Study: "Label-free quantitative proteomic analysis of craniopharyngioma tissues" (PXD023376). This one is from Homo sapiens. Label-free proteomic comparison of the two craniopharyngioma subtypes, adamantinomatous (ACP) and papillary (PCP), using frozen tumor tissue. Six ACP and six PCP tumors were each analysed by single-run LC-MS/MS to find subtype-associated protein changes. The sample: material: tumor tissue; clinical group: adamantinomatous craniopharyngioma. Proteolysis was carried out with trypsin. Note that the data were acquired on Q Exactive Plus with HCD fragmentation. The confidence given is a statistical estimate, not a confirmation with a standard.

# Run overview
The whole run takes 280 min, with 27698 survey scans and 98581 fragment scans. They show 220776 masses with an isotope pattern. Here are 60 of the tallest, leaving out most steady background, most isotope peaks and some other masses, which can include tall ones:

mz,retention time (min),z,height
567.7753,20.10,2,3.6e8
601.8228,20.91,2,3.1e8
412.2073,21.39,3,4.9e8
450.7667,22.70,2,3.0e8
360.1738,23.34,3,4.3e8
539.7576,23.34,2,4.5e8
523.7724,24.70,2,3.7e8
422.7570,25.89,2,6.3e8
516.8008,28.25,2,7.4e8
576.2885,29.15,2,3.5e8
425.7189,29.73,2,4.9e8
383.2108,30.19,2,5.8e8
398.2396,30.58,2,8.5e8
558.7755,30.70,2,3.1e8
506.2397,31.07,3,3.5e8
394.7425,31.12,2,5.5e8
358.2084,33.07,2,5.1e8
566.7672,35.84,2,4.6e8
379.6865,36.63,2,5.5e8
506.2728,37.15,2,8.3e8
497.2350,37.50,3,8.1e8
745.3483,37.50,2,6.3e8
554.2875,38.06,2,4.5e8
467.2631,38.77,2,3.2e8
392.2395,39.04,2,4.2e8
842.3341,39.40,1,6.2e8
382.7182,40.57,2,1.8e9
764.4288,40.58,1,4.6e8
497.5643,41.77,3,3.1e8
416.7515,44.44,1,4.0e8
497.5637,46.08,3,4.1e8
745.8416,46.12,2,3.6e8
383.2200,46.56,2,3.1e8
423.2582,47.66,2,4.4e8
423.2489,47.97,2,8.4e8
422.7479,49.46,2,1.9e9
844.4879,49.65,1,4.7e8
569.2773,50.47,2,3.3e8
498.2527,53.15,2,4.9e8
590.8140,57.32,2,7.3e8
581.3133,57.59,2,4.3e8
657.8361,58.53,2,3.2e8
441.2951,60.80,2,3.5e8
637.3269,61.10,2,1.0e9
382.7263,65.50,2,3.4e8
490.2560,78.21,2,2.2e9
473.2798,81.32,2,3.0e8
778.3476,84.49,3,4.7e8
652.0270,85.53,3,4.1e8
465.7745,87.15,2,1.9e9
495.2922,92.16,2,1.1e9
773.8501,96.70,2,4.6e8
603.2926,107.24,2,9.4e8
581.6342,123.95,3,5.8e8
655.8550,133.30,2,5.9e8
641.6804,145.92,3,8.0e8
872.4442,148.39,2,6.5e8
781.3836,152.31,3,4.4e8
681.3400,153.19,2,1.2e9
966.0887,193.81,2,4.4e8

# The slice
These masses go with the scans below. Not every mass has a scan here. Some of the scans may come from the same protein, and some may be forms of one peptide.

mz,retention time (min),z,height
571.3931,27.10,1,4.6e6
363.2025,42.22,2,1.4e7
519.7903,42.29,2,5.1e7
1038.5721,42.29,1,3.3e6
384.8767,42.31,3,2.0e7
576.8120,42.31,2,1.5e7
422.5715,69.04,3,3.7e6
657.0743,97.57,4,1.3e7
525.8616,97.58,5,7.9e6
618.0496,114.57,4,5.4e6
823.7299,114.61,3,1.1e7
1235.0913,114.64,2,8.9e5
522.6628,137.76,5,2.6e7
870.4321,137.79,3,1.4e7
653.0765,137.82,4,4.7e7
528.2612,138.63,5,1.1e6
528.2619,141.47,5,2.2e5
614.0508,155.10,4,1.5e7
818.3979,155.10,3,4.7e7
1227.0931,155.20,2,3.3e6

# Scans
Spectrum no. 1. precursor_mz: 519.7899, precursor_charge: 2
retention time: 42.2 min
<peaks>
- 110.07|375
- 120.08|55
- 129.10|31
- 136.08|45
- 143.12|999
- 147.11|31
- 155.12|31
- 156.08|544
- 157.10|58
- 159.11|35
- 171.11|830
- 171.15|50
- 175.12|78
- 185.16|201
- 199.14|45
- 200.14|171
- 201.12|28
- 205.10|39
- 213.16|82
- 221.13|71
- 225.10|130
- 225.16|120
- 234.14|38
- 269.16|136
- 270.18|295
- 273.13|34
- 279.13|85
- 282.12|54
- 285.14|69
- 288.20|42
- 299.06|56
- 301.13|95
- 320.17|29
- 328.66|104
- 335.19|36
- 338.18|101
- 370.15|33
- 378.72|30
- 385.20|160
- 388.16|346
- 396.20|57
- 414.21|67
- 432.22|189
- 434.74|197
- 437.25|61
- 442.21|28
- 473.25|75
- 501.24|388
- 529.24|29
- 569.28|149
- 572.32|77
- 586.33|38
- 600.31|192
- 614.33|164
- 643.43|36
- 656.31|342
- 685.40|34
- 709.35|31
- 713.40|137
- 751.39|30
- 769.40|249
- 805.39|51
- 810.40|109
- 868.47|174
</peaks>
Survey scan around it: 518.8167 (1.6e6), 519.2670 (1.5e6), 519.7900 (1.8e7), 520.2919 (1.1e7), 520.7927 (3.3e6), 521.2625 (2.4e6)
Candidate: AVVLSHYIH, 99%
Explained peaks: immonium H 110.07, immonium Y 136.08, a2 143.12, y1 156.08, b2 171.11, internal-VV-CO 171.15, internal-VL-CO 185.16, internal-VV 199.14, internal-LS 201.12, internal-VL 213.16, internal-SH 225.10, y2 269.16, b3 270.18, internal-HY-CO 273.13, y4^2 285.14, internal-HY 301.13, internal-LSH-H2O 320.17, y5^2 328.66, internal-LSH 338.18, internal-SHY-H2O 370.15, y6^2 385.20, internal-SHY 388.16, y3-H2O 414.21, y3 432.22, y7^2 434.74, internal-VLSH 437.25, internal-LSHY 501.24, y4 569.28, y5 656.31, y6-H2O 751.39, y6 769.40, y7 868.47

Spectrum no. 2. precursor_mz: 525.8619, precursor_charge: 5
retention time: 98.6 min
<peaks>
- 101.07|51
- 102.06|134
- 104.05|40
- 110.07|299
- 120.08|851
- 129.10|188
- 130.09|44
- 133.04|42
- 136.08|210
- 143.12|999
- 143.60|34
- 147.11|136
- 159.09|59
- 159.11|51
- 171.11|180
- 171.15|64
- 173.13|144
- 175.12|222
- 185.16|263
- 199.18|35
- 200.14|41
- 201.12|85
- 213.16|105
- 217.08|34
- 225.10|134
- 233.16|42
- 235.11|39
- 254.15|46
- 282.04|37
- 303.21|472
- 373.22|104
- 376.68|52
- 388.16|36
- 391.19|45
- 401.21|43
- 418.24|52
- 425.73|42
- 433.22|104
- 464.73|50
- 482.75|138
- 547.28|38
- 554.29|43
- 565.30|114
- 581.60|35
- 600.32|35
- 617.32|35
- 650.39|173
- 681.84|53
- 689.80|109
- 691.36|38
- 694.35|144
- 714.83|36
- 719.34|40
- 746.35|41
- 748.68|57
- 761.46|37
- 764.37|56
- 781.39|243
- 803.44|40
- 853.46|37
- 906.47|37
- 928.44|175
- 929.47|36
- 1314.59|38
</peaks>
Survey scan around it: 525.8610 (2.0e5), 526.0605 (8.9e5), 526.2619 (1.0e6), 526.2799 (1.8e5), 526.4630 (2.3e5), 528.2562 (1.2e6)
Candidate: AVVLSHYIHNLSSEM[+15.9949]FSEFDKR, 99%
Explained peaks: immonium E 102.06, immonium M 104.05, immonium H 110.07, immonium F 120.08, immonium Y 136.08, a2 143.12, y2-NH3^2 143.60, b2 171.11, internal-LS-CO 173.13, y1 175.12, internal-VL-CO 185.16, internal-LS 201.12, internal-VL 213.16, internal-SE 217.08, internal-SH 225.10, internal-FS 235.11, y2 303.21, internal-SHY 388.16, y6^2 391.19, y3-NH3 401.21, y3 418.24, y7^2 464.73, y4 565.30, y14^3 581.60, y11^2 689.80, y5 694.35, y17^3 719.34, y12^2 746.35, y6-NH3 764.37, y6 781.39, y7 928.44, y11-CH4SO 1314.59

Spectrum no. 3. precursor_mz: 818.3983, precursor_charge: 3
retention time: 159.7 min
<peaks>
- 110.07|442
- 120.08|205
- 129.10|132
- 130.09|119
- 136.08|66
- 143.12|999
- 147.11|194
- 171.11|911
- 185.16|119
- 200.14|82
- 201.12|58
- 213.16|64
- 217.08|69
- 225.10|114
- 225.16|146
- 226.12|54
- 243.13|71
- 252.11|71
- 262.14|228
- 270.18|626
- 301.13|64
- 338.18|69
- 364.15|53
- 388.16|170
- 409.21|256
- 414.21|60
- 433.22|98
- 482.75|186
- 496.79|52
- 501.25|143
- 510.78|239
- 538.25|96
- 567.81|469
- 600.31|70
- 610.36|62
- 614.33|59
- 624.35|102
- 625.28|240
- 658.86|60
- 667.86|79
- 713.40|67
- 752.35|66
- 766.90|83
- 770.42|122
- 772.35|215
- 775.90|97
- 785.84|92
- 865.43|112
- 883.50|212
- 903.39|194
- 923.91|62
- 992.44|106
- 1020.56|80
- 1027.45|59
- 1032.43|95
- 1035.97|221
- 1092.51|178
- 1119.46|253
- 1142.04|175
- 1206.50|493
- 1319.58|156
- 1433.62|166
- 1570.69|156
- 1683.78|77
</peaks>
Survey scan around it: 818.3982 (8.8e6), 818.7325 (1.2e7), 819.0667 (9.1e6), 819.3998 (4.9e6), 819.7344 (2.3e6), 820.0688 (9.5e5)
Relative to scan 1, this peptide measures about 1414.61 Da heavier. The peaks in common include that scan's b2 and b3. Shifted by that mass, divided by the ion's charge: scan 1's y1 to 1570.69 (y13 here), y2 to 1683.78 (y14 here), y5^2 to 1035.97 (y17^2 here), y6^2 to 1092.51 (y18^2 here), y7^2 to 1142.04 (y19^2 here).
Candidate: AVVLSHYIHNLSSEMFSEFDK, 99%
Explained peaks: immonium H 110.07, immonium F 120.08, y1-H2O 129.10, y1-NH3 130.09, immonium Y 136.08, a2 143.12, y1 147.11, b2 171.11, internal-VL-CO 185.16, internal-LS 201.12, internal-VL 213.16, internal-SE 217.08, internal-SH 225.10, internal-HN 252.11, y2 262.14, b3 270.18, internal-HY 301.13, internal-LSH 338.18, internal-FSE 364.15, internal-SHY 388.16, y3 409.21, internal-HYI 414.21, internal-LSHY 501.25, b9^2 510.78, y4 538.25, b10^2 567.81, b11^2 624.35, y5 625.28, b12-H2O^2 658.86, b12^2 667.86, b14-H2O^2 766.90, b7 770.42, y6 772.35, b14^2 775.90, y13^2 785.84, b8 883.50, y7 903.39, y15^2 923.91, b9 1020.56, y17-NH3^2 1027.45, y8 1032.43, y17^2 1035.97, y18^2 1092.51, y9 1119.46, y19^2 1142.04, y10 1206.50, y11 1319.58, y12 1433.62, y13 1570.69, y14 1683.78

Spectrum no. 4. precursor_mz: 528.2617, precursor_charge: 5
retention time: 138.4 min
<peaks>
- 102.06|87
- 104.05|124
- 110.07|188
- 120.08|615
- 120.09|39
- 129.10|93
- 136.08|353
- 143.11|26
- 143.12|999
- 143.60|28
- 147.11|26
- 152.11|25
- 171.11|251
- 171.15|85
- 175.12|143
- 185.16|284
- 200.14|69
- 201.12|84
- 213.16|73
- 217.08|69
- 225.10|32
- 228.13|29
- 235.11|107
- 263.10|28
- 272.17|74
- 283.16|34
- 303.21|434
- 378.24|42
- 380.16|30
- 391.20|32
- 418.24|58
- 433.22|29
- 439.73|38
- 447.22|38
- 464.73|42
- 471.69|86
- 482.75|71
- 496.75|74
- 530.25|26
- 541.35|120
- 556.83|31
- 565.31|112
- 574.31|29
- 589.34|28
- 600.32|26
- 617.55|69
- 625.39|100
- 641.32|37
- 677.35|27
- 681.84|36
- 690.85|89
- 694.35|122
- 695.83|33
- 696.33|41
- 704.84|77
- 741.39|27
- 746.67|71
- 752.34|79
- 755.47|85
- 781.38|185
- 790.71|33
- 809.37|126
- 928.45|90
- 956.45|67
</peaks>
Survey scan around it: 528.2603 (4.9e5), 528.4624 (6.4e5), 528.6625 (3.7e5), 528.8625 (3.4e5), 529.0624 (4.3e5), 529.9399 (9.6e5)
Candidate: AVVLSHYIHNLS[+27.9949]SEMFSEFDKR, 45% or AVVLSHYIHNLSS[+27.9949]EMFSEFDKR, 40%
Too few site-determining ions to place the modification firmly.
Explained peaks (top candidate): immonium E 102.06, immonium M 104.05, immonium H 110.07, immonium F 120.08, immonium Y 136.08, a2 143.12, y2-NH3^2 143.60, y2^2 152.11, b2 171.11, y1 175.12, internal-VL-CO 185.16, internal-NL-CO 200.14, internal-LS 201.12, internal-VL 213.16, internal-SE 217.08, internal-SH 225.10, internal-NL 228.13, internal-FS 235.11, internal-FD 263.10, y4^2 283.16, y2 303.21, y6^2 391.20, y3 418.24, y7^2 464.73, y8^2 530.25, y4 565.31, b6-H2O 589.34, y5 694.35, y12^2 752.34, y6 781.38, y13^2 809.37, y7 928.45

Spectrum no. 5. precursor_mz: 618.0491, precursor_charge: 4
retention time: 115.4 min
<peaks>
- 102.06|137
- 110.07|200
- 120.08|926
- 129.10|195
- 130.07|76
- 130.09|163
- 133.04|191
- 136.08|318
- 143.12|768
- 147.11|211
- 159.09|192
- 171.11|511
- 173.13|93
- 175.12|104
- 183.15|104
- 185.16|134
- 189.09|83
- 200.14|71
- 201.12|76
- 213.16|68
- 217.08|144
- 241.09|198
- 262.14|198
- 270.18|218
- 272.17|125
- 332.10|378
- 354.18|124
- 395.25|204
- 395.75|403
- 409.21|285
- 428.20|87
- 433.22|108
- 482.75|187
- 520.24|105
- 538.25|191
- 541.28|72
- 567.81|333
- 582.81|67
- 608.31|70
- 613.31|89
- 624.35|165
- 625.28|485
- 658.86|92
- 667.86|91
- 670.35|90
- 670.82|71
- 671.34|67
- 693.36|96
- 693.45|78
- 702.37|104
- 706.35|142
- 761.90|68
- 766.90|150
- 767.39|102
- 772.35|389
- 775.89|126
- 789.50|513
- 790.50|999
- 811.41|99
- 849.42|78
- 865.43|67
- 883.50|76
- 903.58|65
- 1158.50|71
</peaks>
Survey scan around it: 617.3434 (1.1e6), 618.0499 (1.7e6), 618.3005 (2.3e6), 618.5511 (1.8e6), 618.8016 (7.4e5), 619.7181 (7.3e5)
Compared with scan 3, the neutral mass is about 15.99 Da heavier. Recurring here: that scan's b12^2, b14^2, y1, y2, y3, y4, y5 and y6.
Candidate: AVVLSHYIHNLSSEM[+15.9949]FSEFDK, 99%
Explained peaks: immonium E 102.06, immonium H 110.07, immonium F 120.08, y1-H2O 129.10, y1-NH3 130.09, immonium Y 136.08, a2 143.12, y1 147.11, b2 171.11, internal-LS-CO 173.13, internal-VL-CO 185.16, internal-SE-CO 189.09, internal-LS 201.12, internal-VL 213.16, internal-SE 217.08, y2 262.14, b3 270.18, y3 409.21, y4-H2O 520.24, y4 538.25, b10^2 567.81, b11^2 624.35, y5 625.28, b12-H2O^2 658.86, b12^2 667.86, b13-H2O^2 702.37, b14-H2O^2 766.90, b14-NH3^2 767.39, y6 772.35, b14^2 775.89, b15^2 849.42, b8 883.50, y10-CH4SO 1158.50

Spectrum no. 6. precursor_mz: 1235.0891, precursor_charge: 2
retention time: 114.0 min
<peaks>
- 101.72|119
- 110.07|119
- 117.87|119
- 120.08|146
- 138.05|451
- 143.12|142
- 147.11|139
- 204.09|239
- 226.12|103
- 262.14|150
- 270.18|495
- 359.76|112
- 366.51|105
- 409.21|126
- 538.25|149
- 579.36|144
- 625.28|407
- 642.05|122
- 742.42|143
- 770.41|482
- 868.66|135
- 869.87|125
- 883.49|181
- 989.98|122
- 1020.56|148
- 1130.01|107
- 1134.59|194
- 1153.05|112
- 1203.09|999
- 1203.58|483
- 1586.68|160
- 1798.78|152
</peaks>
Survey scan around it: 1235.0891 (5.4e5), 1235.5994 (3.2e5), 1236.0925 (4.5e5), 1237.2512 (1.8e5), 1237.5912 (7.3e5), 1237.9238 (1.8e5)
Same neutral mass as scan 5, at another charge. Recurring here: scan 5's b3, b8, y1, y2, y3, y4 and y5.
Candidate: AVVLSHYIHNLSSEM[+15.9949]FSEFDK, 99%
Explained peaks: immonium H 110.07, immonium F 120.08, a2 143.12, y1 147.11, y2 262.14, b3 270.18, y3 409.21, y4 538.25, y5 625.28, b7 770.41, b8 883.49, b9 1020.56, b10 1134.59, b20-H2O^2 1153.05, prec-CH4SO^2 1203.09, y13 1586.68

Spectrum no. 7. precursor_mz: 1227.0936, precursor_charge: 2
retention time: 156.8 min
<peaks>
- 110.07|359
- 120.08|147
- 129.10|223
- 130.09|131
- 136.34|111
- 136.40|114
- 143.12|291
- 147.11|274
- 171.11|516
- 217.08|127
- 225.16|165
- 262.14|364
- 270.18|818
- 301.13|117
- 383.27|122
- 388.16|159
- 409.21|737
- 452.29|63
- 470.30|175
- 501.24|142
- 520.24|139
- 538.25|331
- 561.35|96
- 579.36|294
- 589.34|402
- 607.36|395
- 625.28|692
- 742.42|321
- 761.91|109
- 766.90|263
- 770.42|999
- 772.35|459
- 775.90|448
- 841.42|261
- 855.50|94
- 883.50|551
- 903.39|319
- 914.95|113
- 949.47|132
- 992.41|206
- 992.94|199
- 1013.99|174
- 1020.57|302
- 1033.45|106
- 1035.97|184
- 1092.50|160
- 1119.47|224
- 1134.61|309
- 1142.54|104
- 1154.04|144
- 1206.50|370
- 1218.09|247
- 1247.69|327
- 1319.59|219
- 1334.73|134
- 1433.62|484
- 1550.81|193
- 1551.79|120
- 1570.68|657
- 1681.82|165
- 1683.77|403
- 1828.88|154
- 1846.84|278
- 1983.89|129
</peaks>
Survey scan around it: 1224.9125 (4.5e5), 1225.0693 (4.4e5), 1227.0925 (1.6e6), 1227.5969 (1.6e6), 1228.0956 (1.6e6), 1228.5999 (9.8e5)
The same neutral mass as scan 3, in a different charge state, but 3 min earlier. The peaks in common include that scan's y9, y10, y11, y12, y13, y14, y17^2 and y18^2.
Candidate: AVVLSHYIHNLSSEMFSEFDK, 99%
Explained peaks: immonium H 110.07, immonium F 120.08, y1-H2O 129.10, y1-NH3 130.09, a2 143.12, y1 147.11, b2 171.11, internal-SE 217.08, y2 262.14, b3 270.18, internal-HY 301.13, b4 383.27, internal-SHY 388.16, y3 409.21, b5-H2O 452.29, b5 470.30, internal-LSHY 501.24, y4-H2O 520.24, y4 538.25, a6 579.36, b6-H2O 589.34, b6 607.36, y5 625.28, a7 742.42, b14-H2O^2 766.90, b7 770.42, y6 772.35, b14^2 775.90, b15^2 841.42, a8 855.50, b8 883.50, y7 903.39, b16^2 914.95, b17-H2O^2 949.47, b18-H2O^2 1013.99, b9 1020.57, y17^2 1035.97, y18^2 1092.50, y9 1119.47, b10 1134.61, b20^2 1154.04, y10 1206.50, prec-H2O^2 1218.09, b11 1247.69, y11 1319.59, b12 1334.73, y12 1433.62, b14 1550.81, y13 1570.68, b15 1681.82, y14 1683.77, y15 1846.84, y16 1983.89

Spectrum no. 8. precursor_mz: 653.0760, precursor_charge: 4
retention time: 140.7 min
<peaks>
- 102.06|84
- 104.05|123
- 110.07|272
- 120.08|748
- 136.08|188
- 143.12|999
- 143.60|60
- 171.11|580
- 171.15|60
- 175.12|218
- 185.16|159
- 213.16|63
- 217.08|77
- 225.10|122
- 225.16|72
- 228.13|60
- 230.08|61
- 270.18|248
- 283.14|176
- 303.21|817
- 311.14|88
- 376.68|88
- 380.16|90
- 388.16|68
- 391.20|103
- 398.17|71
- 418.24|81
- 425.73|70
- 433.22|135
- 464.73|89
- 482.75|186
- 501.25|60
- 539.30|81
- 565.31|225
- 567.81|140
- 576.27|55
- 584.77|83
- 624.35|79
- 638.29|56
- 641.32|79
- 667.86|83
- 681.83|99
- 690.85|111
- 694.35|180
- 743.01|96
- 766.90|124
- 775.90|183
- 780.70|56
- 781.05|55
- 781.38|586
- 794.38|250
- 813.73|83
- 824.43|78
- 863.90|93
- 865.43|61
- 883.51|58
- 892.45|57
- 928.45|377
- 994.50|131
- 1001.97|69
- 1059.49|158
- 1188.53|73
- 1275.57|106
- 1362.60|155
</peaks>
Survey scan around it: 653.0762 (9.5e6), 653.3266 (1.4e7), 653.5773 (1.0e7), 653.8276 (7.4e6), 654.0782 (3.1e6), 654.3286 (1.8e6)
Compared with scan 2, this peptide measures about 16.00 Da lighter. The peaks in common include that scan's y2, y3, y4, y5, y6, y6^2, y7 and y7^2. Moved by the same mass, divided by the ion's charge: that scan's y14^3 to 576.27.
Candidate: AVVLSHYIHNLSSEMFSEFDKR, 99%
Explained peaks: immonium E 102.06, immonium M 104.05, immonium H 110.07, immonium F 120.08, immonium Y 136.08, a2 143.12, y2-NH3^2 143.60, b2 171.11, y1 175.12, internal-VL-CO 185.16, internal-VL 213.16, internal-SE 217.08, internal-SH 225.10, internal-NL 228.13, b3 270.18, y2 303.21, internal-SHY 388.16, y6^2 391.20, y3 418.24, y7^2 464.73, internal-LSHY 501.25, y4 565.31, b10^2 567.81, y14^3 576.27, b11^2 624.35, y10^2 638.29, b12^2 667.86, y5 694.35, y18^3 743.01, b14-H2O^2 766.90, b14^2 775.90, y19^3 780.70, y6 781.38, y20^3 813.73, y14^2 863.90, b8 883.51, y7 928.45, y16^2 1001.97, y8 1059.49, y9 1188.53, y10 1275.57, y11 1362.60

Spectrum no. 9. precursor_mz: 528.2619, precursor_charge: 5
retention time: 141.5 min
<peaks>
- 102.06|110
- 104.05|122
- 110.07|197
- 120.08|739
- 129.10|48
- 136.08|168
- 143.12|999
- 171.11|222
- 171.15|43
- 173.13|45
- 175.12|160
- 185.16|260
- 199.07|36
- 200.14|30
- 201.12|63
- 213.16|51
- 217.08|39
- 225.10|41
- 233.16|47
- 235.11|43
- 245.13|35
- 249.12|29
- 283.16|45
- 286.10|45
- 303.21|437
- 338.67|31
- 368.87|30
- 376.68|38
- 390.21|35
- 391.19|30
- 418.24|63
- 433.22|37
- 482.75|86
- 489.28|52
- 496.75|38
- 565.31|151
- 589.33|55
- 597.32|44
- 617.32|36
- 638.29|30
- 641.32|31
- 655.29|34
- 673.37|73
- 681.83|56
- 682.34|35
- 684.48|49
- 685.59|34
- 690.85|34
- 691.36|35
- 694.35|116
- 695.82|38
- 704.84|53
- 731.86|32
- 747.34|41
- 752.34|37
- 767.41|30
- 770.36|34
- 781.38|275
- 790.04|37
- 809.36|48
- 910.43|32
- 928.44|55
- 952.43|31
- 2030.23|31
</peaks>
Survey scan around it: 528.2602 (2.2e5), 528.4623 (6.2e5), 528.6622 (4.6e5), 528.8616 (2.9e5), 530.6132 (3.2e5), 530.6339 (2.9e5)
Relative to scan 8, the neutral mass is about 28.00 Da heavier. Recurring here: that scan's y2, y3, y4, y5, y6, y6^2, y7 and y10^2. Moved by the same mass, divided by the ion's charge: scan 8's y19^3 to 790.04.
Candidate: AVVLSHYIHNLS[+27.9949]SEMFSEFDKR, 70% or AVVLSHYIHNLSS[+27.9949]EMFSEFDKR, 15%
Too few site-determining ions to place the modification firmly.
Explained peaks (top candidate): immonium E 102.06, immonium M 104.05, immonium H 110.07, immonium F 120.08, immonium Y 136.08, a2 143.12, b2 171.11, internal-LS-CO 173.13, y1 175.12, internal-VL-CO 185.16, internal-SE-H2O 199.07, internal-LS 201.12, internal-VL 213.16, internal-SE 217.08, internal-SH 225.10, internal-FS 235.11, y4^2 283.16, y2 303.21, y5-H2O^2 338.67, y6^2 391.19, y3 418.24, y4 565.31, y10^2 638.29, y5 694.35, y12^2 752.34, y6 781.38, y19^3 790.04, y13^2 809.36, y7-H2O 910.43, y7 928.44

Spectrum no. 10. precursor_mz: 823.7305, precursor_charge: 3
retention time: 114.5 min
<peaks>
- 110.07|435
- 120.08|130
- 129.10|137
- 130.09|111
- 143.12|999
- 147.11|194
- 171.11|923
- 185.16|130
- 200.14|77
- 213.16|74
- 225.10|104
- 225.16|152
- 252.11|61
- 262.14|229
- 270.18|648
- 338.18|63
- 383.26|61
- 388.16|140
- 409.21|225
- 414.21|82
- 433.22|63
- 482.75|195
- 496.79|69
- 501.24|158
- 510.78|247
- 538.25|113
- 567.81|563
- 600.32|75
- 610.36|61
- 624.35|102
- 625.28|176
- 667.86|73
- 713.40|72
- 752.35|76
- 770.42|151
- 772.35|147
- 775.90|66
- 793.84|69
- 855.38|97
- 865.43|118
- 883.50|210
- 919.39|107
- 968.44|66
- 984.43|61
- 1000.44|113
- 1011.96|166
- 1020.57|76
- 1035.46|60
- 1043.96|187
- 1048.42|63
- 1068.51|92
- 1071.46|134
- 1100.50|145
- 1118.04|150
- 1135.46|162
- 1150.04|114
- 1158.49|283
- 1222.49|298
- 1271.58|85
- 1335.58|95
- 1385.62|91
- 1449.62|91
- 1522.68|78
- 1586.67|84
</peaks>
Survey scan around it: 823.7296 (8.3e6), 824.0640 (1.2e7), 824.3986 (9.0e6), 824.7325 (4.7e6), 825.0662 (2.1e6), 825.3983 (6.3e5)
The same neutral mass as scan 5, at another charge. Shared peaks include that scan's b12^2, b14^2, y1, y2, y3, y4, y5 and y6.
Candidate: AVVLSHYIHNLSSEM[+15.9949]FSEFDK, 99%
Explained peaks: immonium H 110.07, immonium F 120.08, y1-H2O 129.10, y1-NH3 130.09, a2 143.12, y1 147.11, b2 171.11, internal-VL-CO 185.16, internal-VL 213.16, internal-SH 225.10, internal-HN 252.11, y2 262.14, b3 270.18, internal-LSH 338.18, b4 383.26, internal-SHY 388.16, y3 409.21, internal-HYI 414.21, internal-LSHY 501.24, b9^2 510.78, y4 538.25, b10^2 567.81, b11^2 624.35, y5 625.28, b12^2 667.86, b7 770.42, y6 772.35, b14^2 775.90, y13^2 793.84, y7-CH4SO 855.38, b8 883.50, y7 919.39, y16-CH4SO^2 968.44, y8-CH4SO 984.43, y16^2 1000.44, y17-CH4SO^2 1011.96, b9 1020.57, y17^2 1043.96, y8 1048.42, y18-CH4SO^2 1068.51, y9-CH4SO 1071.46, y18^2 1100.50, y19-CH4SO^2 1118.04, y9 1135.46, y19^2 1150.04, y10-CH4SO 1158.49, y10 1222.49, y11-CH4SO 1271.58, y11 1335.58, y12-CH4SO 1385.62, y12 1449.62, y13-CH4SO 1522.68, y13 1586.67

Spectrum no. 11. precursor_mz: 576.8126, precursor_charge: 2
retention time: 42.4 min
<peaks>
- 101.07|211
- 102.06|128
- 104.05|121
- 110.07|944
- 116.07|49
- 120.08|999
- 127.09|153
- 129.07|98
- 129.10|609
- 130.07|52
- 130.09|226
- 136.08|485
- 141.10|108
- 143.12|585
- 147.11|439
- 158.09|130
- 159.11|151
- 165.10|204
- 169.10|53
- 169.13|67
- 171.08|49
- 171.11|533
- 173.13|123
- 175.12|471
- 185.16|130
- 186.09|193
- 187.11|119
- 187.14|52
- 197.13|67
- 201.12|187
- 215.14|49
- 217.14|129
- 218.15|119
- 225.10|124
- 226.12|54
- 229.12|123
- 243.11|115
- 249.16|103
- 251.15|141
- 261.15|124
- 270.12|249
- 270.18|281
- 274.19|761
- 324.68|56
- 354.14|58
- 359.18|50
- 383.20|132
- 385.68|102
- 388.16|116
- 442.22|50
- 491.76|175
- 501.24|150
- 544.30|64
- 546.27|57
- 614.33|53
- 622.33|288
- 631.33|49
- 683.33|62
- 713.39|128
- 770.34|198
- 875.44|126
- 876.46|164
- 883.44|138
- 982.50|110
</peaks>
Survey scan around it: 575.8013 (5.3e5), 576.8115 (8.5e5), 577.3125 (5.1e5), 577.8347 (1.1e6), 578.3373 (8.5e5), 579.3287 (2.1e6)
Against scan 1, this peptide measures about 114.05 Da heavier. The two peak together, so the shorter may have broken off the longer in the ion source. The peaks in common include scan 1's b2 and b3. Shifted by that mass, divided by the ion's charge: that scan's y1 to 270.12 (y2 here), y2 to 383.20 (y3 here), y3 to 546.27 (y4 here), y4 to 683.33 (y5 here), y5^2 to 385.68 (y6^2 here).
Candidate: AVVLSHYIHN, 99%
Explained peaks: immonium H 110.07, immonium Y 136.08, a2 143.12, b2 171.11, y2 270.12, b3 270.18, y3 383.20, y6^2 385.68, internal-SHY 388.16, y7^2 442.22, y8^2 491.76, internal-LSHY 501.24, y4 546.27, y5 683.33, y7 883.44, y8 982.50

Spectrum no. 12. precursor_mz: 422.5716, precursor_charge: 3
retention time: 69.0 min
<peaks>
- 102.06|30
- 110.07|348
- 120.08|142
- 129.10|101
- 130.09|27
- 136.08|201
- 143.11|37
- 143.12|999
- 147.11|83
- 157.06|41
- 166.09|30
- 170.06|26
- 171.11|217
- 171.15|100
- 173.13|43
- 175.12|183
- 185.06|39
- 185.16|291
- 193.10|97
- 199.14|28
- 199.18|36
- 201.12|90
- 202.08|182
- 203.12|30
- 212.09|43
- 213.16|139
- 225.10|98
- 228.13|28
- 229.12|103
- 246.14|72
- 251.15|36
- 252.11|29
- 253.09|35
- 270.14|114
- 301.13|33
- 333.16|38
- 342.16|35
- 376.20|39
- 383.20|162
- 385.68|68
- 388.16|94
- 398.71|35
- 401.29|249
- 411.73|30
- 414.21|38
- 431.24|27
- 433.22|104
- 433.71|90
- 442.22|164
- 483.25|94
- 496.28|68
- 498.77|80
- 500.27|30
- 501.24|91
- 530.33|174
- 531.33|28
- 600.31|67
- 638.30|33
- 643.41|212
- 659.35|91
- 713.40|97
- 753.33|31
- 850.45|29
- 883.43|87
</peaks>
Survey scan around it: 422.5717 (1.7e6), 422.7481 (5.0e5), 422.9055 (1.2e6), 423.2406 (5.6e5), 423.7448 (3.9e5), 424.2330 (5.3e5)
Relative to scan 11, the neutral mass is about 113.08 Da heavier. Shared peaks include that scan's b2. Shifted by that mass, divided by the ion's charge: that scan's y2 to 383.20 (y3 here), y3 to 496.28 (y4 here), y4 to 659.35 (y5 here), y6^2 to 442.22 (y7^2 here), y7^2 to 498.77 (y8^2 here).
Candidate: AVVLSHYIHNL, 99%
Explained peaks: immonium H 110.07, immonium Y 136.08, a2 143.12, b2 171.11, internal-VV-CO 171.15, internal-LS-CO 173.13, internal-VL-CO 185.16, internal-VV 199.14, internal-LS 201.12, internal-VL 213.16, internal-SH 225.10, y2-H2O 228.13, y2-NH3 229.12, y2 246.14, internal-IH 251.15, internal-HN 252.11, internal-HY 301.13, y3 383.20, internal-SHY 388.16, y6^2 398.71, internal-HYI 414.21, y7-H2O^2 433.22, y7-NH3^2 433.71, y7^2 442.22, y4 496.28, y8^2 498.77, internal-LSHY 501.24, y5 659.35, y7 883.43

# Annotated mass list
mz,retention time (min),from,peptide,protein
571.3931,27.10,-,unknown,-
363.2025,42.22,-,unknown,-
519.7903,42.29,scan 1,AVVLSHYIH,PRL
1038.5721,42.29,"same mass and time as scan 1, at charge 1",AVVLSHYIH,PRL
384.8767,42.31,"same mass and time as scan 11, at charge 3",AVVLSHYIHN,PRL
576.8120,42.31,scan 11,AVVLSHYIHN,PRL
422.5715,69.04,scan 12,AVVLSHYIHNL,PRL
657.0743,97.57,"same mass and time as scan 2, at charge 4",AVVLSHYIHNLSSEM[+15.9949]FSEFDKR,PRL
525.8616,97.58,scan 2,AVVLSHYIHNLSSEM[+15.9949]FSEFDKR,PRL
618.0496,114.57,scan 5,AVVLSHYIHNLSSEM[+15.9949]FSEFDK,PRL
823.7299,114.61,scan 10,AVVLSHYIHNLSSEM[+15.9949]FSEFDK,PRL
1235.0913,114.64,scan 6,AVVLSHYIHNLSSEM[+15.9949]FSEFDK,PRL
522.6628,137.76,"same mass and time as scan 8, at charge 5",AVVLSHYIHNLSSEMFSEFDKR,PRL
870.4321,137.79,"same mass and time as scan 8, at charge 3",AVVLSHYIHNLSSEMFSEFDKR,PRL
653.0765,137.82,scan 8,AVVLSHYIHNLSSEMFSEFDKR,PRL
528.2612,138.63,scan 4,AVVLSHYIHNLS[+27.9949]SEMFSEFDKR (site uncertain),PRL
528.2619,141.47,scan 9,AVVLSHYIHNLS[+27.9949]SEMFSEFDKR (site uncertain),PRL
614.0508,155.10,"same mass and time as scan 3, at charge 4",AVVLSHYIHNLSSEMFSEFDK,PRL
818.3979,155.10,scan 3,AVVLSHYIHNLSSEMFSEFDK,PRL
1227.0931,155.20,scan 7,AVVLSHYIHNLSSEMFSEFDK,PRL

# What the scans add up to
- Scans 1, 2, 3, 4, 5, 6, 7, 8, 9, 10, 11 and 12: 5 peptides of Prolactin (PRL, P01236). These scans cover residues 50-71 of its 227 residues.